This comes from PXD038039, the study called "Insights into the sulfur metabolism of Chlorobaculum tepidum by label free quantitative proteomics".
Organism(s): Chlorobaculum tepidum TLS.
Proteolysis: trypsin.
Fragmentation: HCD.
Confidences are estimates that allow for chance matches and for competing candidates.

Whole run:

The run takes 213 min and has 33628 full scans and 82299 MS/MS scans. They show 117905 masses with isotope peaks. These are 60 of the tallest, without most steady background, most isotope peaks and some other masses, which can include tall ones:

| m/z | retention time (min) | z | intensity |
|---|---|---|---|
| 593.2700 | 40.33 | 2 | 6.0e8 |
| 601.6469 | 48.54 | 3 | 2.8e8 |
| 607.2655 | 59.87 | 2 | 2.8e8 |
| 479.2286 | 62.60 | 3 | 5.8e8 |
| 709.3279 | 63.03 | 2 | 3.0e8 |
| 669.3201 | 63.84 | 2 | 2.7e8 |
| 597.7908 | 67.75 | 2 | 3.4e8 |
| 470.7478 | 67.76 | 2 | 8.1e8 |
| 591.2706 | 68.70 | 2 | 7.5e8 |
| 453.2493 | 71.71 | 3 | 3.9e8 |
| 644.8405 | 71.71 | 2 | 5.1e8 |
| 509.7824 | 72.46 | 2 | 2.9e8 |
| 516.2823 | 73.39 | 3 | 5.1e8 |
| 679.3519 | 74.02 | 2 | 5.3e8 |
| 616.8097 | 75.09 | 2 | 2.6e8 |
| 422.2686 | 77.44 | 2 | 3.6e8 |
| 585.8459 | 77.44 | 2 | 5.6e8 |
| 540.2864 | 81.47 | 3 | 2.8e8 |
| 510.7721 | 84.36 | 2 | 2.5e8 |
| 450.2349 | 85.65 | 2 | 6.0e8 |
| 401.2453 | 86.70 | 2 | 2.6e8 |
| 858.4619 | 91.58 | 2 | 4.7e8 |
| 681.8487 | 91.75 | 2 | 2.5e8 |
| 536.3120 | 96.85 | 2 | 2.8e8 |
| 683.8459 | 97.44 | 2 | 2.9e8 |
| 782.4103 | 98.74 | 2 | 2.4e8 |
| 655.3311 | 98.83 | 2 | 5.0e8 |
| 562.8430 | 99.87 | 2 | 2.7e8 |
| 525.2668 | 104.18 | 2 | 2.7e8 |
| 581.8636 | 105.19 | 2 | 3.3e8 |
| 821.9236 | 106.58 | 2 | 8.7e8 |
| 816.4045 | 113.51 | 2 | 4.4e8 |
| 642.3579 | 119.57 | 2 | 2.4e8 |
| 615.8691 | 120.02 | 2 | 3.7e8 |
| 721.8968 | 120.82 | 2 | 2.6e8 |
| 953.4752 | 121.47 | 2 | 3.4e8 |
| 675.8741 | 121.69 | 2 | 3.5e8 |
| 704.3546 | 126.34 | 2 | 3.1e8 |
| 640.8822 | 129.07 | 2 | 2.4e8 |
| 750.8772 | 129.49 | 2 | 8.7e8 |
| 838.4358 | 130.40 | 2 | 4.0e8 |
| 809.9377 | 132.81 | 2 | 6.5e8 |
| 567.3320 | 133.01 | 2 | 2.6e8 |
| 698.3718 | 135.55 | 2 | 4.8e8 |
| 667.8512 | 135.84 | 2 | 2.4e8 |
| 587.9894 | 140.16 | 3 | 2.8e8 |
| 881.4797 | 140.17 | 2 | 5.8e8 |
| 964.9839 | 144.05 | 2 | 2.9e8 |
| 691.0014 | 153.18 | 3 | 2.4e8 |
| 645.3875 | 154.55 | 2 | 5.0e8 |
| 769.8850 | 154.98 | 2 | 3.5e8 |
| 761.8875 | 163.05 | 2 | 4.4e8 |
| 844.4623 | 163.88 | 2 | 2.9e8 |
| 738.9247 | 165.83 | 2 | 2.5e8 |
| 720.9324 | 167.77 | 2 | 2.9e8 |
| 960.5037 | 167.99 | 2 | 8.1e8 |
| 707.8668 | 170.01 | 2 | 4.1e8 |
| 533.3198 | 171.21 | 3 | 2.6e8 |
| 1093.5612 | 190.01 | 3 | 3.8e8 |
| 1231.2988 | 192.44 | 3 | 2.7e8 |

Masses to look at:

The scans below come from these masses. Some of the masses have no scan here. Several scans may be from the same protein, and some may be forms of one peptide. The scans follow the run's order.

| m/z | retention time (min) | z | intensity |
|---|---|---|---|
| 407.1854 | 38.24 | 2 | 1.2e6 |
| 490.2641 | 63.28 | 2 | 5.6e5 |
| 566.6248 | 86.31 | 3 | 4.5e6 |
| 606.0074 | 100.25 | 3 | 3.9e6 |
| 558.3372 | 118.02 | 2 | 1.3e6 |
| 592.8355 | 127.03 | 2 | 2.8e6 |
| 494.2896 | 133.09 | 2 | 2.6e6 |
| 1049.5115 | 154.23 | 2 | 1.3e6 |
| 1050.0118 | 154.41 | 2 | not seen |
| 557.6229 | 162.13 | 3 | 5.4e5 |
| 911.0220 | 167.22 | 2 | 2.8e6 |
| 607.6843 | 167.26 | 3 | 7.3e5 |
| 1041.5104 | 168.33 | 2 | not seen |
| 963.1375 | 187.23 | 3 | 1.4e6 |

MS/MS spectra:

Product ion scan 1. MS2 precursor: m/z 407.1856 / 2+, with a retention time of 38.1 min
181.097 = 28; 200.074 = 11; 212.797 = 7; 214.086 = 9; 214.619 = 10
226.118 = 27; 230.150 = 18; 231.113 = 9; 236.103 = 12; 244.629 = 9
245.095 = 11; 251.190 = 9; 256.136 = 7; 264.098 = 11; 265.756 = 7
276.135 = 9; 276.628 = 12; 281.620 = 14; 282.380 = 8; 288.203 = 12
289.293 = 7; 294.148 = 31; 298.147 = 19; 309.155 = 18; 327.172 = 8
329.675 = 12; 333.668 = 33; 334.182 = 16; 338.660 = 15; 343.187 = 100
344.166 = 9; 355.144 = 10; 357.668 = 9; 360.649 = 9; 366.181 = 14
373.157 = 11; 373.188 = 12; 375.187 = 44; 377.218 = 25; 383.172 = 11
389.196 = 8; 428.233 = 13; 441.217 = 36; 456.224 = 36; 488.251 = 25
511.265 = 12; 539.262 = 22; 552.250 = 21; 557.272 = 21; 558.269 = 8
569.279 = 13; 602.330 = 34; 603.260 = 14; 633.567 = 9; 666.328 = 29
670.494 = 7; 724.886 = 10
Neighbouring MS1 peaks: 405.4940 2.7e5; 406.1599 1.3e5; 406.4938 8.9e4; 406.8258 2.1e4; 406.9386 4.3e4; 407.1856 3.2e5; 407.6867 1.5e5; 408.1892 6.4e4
Peak assignments: -
Call: not identified

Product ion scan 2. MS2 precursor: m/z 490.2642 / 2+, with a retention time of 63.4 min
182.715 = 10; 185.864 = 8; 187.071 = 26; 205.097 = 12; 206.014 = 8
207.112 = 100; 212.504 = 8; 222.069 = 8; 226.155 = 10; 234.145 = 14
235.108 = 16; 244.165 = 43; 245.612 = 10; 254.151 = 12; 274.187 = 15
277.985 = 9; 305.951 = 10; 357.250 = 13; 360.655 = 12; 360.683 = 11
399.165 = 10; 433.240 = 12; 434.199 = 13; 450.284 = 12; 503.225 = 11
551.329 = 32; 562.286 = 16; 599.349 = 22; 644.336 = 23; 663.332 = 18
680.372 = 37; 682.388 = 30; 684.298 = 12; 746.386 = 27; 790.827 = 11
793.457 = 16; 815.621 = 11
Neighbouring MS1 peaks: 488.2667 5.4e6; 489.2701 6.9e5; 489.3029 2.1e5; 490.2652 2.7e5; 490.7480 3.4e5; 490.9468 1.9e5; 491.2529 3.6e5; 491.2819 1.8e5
Peak assignments: y3 450.284, y4 551.329, y5 680.372, y6 793.457, b2 187.071
Call: DALETFKR
Confidence: 0.99

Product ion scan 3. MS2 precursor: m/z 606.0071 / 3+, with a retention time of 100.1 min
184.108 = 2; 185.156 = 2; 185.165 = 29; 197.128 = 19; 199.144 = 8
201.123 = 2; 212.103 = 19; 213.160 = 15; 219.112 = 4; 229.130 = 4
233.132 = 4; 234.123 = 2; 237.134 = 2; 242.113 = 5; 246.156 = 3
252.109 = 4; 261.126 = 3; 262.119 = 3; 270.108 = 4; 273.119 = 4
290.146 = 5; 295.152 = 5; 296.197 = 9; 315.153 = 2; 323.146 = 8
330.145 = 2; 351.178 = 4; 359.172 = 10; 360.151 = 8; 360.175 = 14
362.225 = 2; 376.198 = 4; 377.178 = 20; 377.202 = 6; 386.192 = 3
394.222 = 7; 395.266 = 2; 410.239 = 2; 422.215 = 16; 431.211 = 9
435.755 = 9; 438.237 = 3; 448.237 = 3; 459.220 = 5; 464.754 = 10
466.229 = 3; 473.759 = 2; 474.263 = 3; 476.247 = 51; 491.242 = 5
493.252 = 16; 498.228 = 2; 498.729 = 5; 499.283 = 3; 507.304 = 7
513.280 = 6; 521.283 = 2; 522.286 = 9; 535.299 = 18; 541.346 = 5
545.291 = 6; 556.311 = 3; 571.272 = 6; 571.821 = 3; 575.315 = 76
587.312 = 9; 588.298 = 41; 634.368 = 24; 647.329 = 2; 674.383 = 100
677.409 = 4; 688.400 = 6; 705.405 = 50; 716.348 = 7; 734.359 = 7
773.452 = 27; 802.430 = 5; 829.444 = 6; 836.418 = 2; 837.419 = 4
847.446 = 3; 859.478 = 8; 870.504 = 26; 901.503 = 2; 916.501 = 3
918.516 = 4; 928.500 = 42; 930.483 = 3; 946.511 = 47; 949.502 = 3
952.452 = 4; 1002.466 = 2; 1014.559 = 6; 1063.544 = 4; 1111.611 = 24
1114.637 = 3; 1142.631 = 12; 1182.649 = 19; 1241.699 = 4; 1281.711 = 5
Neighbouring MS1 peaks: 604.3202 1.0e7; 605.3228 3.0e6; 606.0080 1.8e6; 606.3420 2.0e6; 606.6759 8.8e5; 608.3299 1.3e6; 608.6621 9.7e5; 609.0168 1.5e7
Peak assignments: y2 290.146, y3 377.178, y4 476.247, y5 575.315, y6 674.383, y7 773.452, y8 870.504, y8^2 435.755, y10 1014.559, y11 1111.611, y11^2 556.311, y12 1182.649, y13 1281.711, y17^2 802.430, b2 213.160, b6 535.299, b7 634.368, b8 705.405, b10 859.478, b11 946.511, b11^2 473.759, b12^2 522.286, b13 1142.631, b13^2 571.821, b14 1241.699, y2-NH3 273.119, y3-H2O 359.172, y3-NH3 360.151, y4-NH3 459.220, b11-H2O 928.500, b11-H2O^2 464.754, b12-H2O^2 513.280, a2 185.165, a6 507.304, a8 677.409, a11 918.516, a13 1114.637, int(PV) 197.128, int(VV) 199.144, int(HV) 237.134, int(PGS) 242.113, int(GGH) 252.109, int(PVV) 296.197, int(AGGH) 323.146, int(GGHV) 351.178, int(PVVV) 395.266, int(PGSPV) 438.237, b11^2+i 474.263
Call: VLAGGHVAPGSPVVVVSDR
Confidence: 0.99

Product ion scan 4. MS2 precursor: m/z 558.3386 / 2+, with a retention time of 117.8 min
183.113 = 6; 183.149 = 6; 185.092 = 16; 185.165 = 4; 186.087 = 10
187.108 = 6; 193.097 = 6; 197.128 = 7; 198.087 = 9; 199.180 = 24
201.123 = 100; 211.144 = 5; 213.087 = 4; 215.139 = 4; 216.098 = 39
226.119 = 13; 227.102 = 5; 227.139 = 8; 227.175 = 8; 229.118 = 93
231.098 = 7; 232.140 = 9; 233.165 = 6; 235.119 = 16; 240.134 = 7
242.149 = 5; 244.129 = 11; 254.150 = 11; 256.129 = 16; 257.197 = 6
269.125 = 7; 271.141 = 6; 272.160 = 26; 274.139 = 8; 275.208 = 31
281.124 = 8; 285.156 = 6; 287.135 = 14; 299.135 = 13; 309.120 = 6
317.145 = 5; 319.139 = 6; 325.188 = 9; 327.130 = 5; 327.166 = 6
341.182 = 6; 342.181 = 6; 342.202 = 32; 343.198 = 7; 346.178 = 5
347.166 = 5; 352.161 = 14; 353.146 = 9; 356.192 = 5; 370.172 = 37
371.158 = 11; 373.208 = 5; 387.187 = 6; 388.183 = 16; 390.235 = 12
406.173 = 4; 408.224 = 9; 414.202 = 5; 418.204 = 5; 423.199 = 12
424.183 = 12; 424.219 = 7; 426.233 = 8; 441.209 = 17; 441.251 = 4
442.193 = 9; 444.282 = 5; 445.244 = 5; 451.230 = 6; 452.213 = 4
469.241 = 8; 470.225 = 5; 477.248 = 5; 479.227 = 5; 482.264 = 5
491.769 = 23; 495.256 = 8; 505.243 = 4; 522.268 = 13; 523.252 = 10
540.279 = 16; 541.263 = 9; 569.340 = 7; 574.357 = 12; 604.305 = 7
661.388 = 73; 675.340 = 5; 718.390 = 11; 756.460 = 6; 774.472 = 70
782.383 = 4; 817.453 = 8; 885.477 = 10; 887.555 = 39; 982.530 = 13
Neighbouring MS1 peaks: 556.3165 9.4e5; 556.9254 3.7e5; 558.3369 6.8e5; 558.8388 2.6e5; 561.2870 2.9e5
Peak assignments: y2 275.208, y3 390.235, y5 574.357, y6 661.388, y7 774.472, y8 887.555, y8^2 444.282, b2 229.118, b3 342.202, y2-H2O 257.197, y3-NH3 373.208, y7-H2O 756.460, a2 201.123, int(LSA-H2O) 254.150, int(LSA) 272.160, int(SALD) 387.187
Call: DLLLSALDKK
Confidence: 0.99
Probably co-isolated: GNFIMKPPLASVENR, charge 3, m/z 558.30; its peaks: b3 319.139, y3 418.204, y5 604.305, y6 675.340, y8 885.477, y9 982.530

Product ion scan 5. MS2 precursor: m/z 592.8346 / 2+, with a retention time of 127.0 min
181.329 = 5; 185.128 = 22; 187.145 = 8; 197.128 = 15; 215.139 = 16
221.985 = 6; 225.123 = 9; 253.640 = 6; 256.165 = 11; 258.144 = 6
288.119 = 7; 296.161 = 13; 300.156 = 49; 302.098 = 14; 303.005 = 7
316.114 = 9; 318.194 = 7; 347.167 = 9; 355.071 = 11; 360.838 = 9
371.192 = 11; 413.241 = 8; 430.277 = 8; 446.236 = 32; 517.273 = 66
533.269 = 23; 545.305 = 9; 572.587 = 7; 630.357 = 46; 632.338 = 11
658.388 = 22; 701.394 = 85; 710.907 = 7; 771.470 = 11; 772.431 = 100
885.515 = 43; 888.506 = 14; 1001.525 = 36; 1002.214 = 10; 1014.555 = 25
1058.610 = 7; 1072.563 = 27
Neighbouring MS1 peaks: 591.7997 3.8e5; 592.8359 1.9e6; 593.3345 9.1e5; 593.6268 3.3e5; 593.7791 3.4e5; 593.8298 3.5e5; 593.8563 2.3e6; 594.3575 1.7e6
Peak assignments: y3 347.167, y4 446.236, y5 517.273, y6 630.357, y7 701.394, y8 772.431, y9 885.515, y10 1014.555, b3 300.156, b4 413.241, int(LAA) 256.165
Call: GIELAALAVGDR
Confidence: 0.99
Probably co-isolated: IADDLLDAAIR, charge 2, m/z 593.33; its peaks: b2 185.128, y4 430.277, y5 545.305, y6 658.388, y7 771.470, y9 1001.525, y10 1072.563

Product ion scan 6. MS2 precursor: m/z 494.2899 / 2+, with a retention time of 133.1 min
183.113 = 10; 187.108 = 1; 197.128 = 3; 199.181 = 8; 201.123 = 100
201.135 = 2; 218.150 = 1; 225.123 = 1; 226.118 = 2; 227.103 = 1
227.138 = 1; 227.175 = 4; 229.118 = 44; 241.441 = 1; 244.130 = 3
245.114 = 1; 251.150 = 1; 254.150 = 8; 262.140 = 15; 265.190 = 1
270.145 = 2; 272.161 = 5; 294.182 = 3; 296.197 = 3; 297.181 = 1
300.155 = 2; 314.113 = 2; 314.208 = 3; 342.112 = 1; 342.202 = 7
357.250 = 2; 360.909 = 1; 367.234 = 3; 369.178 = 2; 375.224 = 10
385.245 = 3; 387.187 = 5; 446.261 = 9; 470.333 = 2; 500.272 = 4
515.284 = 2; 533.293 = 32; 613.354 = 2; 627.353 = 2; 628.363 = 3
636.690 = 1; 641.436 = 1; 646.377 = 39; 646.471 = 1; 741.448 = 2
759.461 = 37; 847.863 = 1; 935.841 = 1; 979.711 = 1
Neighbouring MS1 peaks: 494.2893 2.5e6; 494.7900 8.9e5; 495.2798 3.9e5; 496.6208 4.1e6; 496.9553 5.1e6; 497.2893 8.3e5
Relative to scan 4, the neutral mass is about 128.10 Da lighter. The peaks in common include scan 4's b2 and b3. Moved by the same mass: that scan's y3 to 262.140 (y2 here), y5 to 446.261 (y4 here), y6 to 533.293 (y5 here), y7 to 646.377 (y6 here), y8 to 759.461 (y7 here).
Peak assignments: y2 262.140, y3 375.224, y4 446.261, y5 533.293, y6 646.377, y7 759.461, b2 229.118, b3 342.202, b6 613.354, y2-H2O 244.130, y2-NH3 245.114, y5-H2O 515.284, y6-H2O 628.363, y7-H2O 741.448, a2 201.123, a3 314.208, int(LL-CO) 199.181, int(LL) 227.175, int(LSA-H2O) 254.150, int(LSA) 272.161, int(ALD) 300.155, int(LLSA) 385.245, int(SALD) 387.187
Call: DLLLSALDK
Confidence: 0.99

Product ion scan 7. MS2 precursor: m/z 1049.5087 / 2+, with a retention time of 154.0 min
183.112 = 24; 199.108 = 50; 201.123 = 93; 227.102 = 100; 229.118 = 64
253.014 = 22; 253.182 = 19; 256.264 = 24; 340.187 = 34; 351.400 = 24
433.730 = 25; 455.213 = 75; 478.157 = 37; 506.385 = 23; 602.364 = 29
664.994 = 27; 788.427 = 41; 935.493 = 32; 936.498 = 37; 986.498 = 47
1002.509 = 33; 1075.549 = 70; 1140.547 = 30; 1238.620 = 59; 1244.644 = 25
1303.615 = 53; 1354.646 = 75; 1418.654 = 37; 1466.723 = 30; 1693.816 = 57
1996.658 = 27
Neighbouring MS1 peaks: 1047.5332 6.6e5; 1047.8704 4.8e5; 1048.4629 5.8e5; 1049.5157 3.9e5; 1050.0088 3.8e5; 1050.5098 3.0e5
Peak assignments: y5 602.364, y7 788.427, y8 935.493, b2 229.118, y10-CH4SO 1075.549, y11-CH4SO 1238.620, y13-CH4SO 1466.723, b12-CH4SO 1303.615, a2 201.123, y8+i 936.498
Call: EVLPELDYGM(ox)FGENLVTR
Confidence: 0.60
Alternative assignments: none of these [0.40]

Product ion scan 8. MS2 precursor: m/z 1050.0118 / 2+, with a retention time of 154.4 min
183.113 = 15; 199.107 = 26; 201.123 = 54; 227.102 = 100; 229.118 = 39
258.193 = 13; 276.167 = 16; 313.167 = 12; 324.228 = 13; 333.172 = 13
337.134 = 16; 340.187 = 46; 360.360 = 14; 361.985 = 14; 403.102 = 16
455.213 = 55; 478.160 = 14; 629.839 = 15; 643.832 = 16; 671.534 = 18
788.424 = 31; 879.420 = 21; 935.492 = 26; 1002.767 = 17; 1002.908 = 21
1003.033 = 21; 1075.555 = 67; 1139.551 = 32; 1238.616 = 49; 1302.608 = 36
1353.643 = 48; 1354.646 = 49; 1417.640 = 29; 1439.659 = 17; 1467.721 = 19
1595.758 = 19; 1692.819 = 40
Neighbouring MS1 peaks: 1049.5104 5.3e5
Peak assignments: y2 276.167, y7 788.424, y8 935.492, y10 1139.551, y11 1302.608, y12 1417.640, b2 229.118, y10-CH4SO 1075.555, y11-CH4SO 1238.616, y12-CH4SO 1353.643, y14-CH4SO 1595.758, y15-CH4SO 1692.819, a2 201.123, int(LPE) 340.187, int(PELD) 455.213, y12-CH4SO+i 1354.646
Call: EVLPELDYGM(ox)FGENLVTR with an M+1 precursor
Confidence: 0.90

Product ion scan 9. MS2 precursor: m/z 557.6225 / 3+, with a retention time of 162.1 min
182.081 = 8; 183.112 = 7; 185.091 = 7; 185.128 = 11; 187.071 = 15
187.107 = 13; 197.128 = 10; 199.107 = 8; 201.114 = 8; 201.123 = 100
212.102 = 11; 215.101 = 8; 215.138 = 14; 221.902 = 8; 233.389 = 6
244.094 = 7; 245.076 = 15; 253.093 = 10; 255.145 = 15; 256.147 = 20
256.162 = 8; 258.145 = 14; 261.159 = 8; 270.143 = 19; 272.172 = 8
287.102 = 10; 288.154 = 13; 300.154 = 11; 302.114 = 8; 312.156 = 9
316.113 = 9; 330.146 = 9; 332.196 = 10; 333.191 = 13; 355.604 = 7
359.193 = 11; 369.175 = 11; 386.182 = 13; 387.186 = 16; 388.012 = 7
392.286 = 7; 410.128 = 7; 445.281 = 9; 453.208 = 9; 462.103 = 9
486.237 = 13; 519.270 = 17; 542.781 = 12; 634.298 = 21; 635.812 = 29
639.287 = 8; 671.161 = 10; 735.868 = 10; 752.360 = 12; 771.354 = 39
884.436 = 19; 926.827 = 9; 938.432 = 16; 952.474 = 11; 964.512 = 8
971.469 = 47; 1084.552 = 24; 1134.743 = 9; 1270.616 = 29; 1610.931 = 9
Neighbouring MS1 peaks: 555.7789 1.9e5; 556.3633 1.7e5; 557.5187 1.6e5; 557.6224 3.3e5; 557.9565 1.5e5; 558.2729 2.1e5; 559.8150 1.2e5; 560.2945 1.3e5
Peak assignments: y2 333.191, y3 519.270, y4 634.298, y5 771.354, y5^2 386.182, y6 884.436, y7 971.469, y7^2 486.237, y8 1084.552, y8^2 542.781, y10 1270.616, y10^2 635.812, y12^2 735.868, b2 201.123, b3 288.154, b2-H2O 183.112, b3-H2O 270.143, int(GE) 187.071, int(HD) 253.093, int(SLG) 258.145, int(LGE) 300.154, int(DW) 302.114, int(SLGE) 387.186, int(SIHD) 453.208
Call: SLSLGEISIHDWWK
Confidence: 0.99

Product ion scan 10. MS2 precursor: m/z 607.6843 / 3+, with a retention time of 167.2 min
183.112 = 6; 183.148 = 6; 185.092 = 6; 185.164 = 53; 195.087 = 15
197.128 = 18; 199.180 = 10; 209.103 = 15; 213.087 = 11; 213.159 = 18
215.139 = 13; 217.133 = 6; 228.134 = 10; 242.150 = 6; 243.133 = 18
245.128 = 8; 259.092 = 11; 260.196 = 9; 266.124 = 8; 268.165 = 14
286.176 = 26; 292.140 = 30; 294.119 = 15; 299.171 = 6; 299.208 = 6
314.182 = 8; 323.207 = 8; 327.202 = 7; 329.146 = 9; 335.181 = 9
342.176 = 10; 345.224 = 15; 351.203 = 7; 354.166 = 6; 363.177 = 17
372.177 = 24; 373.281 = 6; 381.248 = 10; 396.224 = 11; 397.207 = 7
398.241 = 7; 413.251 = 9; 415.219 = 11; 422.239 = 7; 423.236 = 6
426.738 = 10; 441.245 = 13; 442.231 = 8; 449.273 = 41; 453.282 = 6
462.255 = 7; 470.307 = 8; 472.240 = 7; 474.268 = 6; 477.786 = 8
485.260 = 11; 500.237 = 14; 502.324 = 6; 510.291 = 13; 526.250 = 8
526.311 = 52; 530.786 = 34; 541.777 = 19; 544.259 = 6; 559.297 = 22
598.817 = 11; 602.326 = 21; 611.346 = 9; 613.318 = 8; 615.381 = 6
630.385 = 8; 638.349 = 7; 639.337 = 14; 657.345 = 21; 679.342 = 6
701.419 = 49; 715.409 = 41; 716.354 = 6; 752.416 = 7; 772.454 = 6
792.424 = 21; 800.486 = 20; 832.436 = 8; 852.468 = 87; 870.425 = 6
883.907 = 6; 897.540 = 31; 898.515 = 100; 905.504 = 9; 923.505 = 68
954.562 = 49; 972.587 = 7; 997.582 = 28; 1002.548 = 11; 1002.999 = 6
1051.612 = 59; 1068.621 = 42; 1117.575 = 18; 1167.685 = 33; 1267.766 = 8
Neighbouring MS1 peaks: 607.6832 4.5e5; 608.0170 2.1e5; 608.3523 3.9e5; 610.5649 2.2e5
Peak assignments: y2 260.196, y3 373.281, y4 502.324, y5 630.385, y6 701.419, y7 800.486, y8 897.540, y8^2 449.273, y9 954.562, y9^2 477.786, y10 1051.612, y10^2 526.311, b3 286.176, b6 657.345, b3-H2O 268.165, b4-H2O 381.248, b5-H2O 510.291, b6-H2O 639.337, b7-H2O 752.416, int(VAQ) 299.171, int(AQE) 329.146, int(PGPV) 351.203, int(LEE-H2O) 354.166, int(LEE) 372.177, int(PVAQ) 396.224, int(ELPG) 397.207, int(PGPVA) 422.239, int(AQEL) 442.231, int(LLEE) 485.260, int(PVAQEL) 638.349
Call: TALLEELPGPVAQELIK
Confidence: 0.98

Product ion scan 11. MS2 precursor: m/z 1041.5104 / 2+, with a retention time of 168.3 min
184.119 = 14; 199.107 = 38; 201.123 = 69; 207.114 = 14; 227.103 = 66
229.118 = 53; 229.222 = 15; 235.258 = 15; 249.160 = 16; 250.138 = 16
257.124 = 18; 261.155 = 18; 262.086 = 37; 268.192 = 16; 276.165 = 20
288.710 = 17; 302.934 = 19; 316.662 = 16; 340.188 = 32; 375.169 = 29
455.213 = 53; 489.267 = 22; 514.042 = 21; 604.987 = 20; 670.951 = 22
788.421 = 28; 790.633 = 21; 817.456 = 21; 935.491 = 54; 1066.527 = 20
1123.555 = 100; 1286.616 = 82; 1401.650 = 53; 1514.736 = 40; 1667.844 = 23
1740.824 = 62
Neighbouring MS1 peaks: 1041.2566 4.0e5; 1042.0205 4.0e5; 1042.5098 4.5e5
Peak assignments: y2 276.165, y7 788.421, y8 935.491, y9 1066.527, y10 1123.555, y11 1286.616, y12 1401.650, y13 1514.736, y15 1740.824, b2 229.118, a2 201.123, int(PE-CO) 199.107, int(PE) 227.103, int(LPE) 340.188, int(PELD) 455.213
Call: EVLPELDYGMFGENLVTR
Confidence: 0.99

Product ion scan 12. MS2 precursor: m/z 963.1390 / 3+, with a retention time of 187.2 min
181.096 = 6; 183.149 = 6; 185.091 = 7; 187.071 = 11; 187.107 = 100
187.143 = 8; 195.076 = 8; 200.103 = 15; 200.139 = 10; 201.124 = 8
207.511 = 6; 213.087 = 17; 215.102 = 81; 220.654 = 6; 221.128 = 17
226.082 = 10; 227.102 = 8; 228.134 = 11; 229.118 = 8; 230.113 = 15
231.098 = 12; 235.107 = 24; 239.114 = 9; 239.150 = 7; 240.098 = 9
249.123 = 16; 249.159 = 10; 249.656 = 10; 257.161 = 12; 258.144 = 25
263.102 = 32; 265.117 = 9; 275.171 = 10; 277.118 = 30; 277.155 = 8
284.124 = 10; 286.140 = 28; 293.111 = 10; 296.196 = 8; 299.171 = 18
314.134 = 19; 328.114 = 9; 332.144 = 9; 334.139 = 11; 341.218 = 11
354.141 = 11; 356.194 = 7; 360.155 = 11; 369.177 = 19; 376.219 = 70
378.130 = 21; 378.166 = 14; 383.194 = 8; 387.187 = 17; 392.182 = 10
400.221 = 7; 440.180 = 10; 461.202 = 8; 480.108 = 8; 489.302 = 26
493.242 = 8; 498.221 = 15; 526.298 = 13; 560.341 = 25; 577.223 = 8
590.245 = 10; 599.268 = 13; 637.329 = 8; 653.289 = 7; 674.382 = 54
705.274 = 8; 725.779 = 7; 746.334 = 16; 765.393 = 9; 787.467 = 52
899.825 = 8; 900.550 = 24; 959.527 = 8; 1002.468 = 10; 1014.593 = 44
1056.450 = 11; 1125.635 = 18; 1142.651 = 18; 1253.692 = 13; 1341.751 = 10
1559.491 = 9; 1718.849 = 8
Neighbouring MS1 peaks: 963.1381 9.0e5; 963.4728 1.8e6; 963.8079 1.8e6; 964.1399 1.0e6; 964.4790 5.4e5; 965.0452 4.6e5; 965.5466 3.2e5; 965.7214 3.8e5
Peak assignments: y2 275.171, y3 376.219, y4 489.302, y5 560.341, y6 674.382, y7 787.467, y8 900.550, y9 1014.593, y10 1142.651, y12 1341.751, b2 215.102, b3 286.140, b4 387.187, b9 1056.450, y2-H2O 257.161, y10-NH3 1125.635, y11-NH3 1253.692, b4-H2O 369.177, b5-H2O 498.221, b6-H2O 599.268, b7-H2O 746.334, a2 187.107, a3 258.144, int(DA) 187.071, int(AQ) 200.103, int(NL-CO) 200.139, int(LD-CO) 201.124, int(TE-H2O) 213.087, int(TF-CO) 221.128, int(NL) 228.134, int(LD) 229.118, int(TQ) 230.113, int(TE) 231.098, int(DF-CO) 235.107, int(TF) 249.123, int(YL-CO) 249.159, int(DF) 263.102, int(EY-CO) 265.117, int(FE) 277.118, int(YL) 277.155, int(EY) 293.111, int(LNA) 299.171, int(TET-H2O) 314.134, int(TET) 332.144, int(FDA) 334.139, int(NLL) 341.218, int(QNL) 356.194, int(ETF-H2O) 360.155, int(DFD) 378.130, int(ETF) 378.166, int(YLD) 392.182, int(NALT) 400.221, int(FEY) 440.180
Call: DVATETFEYLDFDAQQNLLNALTQK
Confidence: 0.99

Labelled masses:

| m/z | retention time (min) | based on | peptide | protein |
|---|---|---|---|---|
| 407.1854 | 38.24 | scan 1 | unknown | - |
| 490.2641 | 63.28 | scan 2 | DALETFKR | mgtE |
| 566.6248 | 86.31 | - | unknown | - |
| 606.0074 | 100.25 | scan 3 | VLAGGHVAPGSPVVVVSDR | MOSC domain-containing protein (Q8KCS9) |
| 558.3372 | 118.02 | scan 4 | DLLLSALDKK | mgtE |
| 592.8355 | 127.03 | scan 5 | GIELAALAVGDR | MOSC domain-containing protein (Q8KCS9) |
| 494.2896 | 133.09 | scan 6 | DLLLSALDK | mgtE |
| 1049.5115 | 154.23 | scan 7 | EVLPELDYGM(ox)FGENLVTR (uncertain) | MOSC domain-containing protein (Q8KCS9), if the peptide is right |
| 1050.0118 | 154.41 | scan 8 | EVLPELDYGM(ox)FGENLVTR with an M+1 precursor | MOSC domain-containing protein (Q8KCS9) |
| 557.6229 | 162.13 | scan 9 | SLSLGEISIHDWWK | mgtE |
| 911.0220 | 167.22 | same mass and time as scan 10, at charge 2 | TALLEELPGPVAQELIK | mgtE |
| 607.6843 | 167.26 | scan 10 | TALLEELPGPVAQELIK | mgtE |
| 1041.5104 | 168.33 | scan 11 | EVLPELDYGMFGENLVTR | MOSC domain-containing protein (Q8KCS9) |
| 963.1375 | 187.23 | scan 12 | DVATETFEYLDFDAQQNLLNALTQK | mgtE |

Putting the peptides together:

- Scans 2, 4, 6, 9, 10 and 12: 6 peptides of Magnesium transporter MgtE (mgtE, Q8KBD4). These scans cover residues 56-80, 95-111, 186-195, 216-223 and 340-353 of its 460 residues.
- Scans 3, 5, 8 and 11: 3 peptides of MOSC domain-containing protein (CT1334, Q8KCS9). These scans cover residues 57-86 and 129-147 of its 152 residues. Scan 7 may belong here too.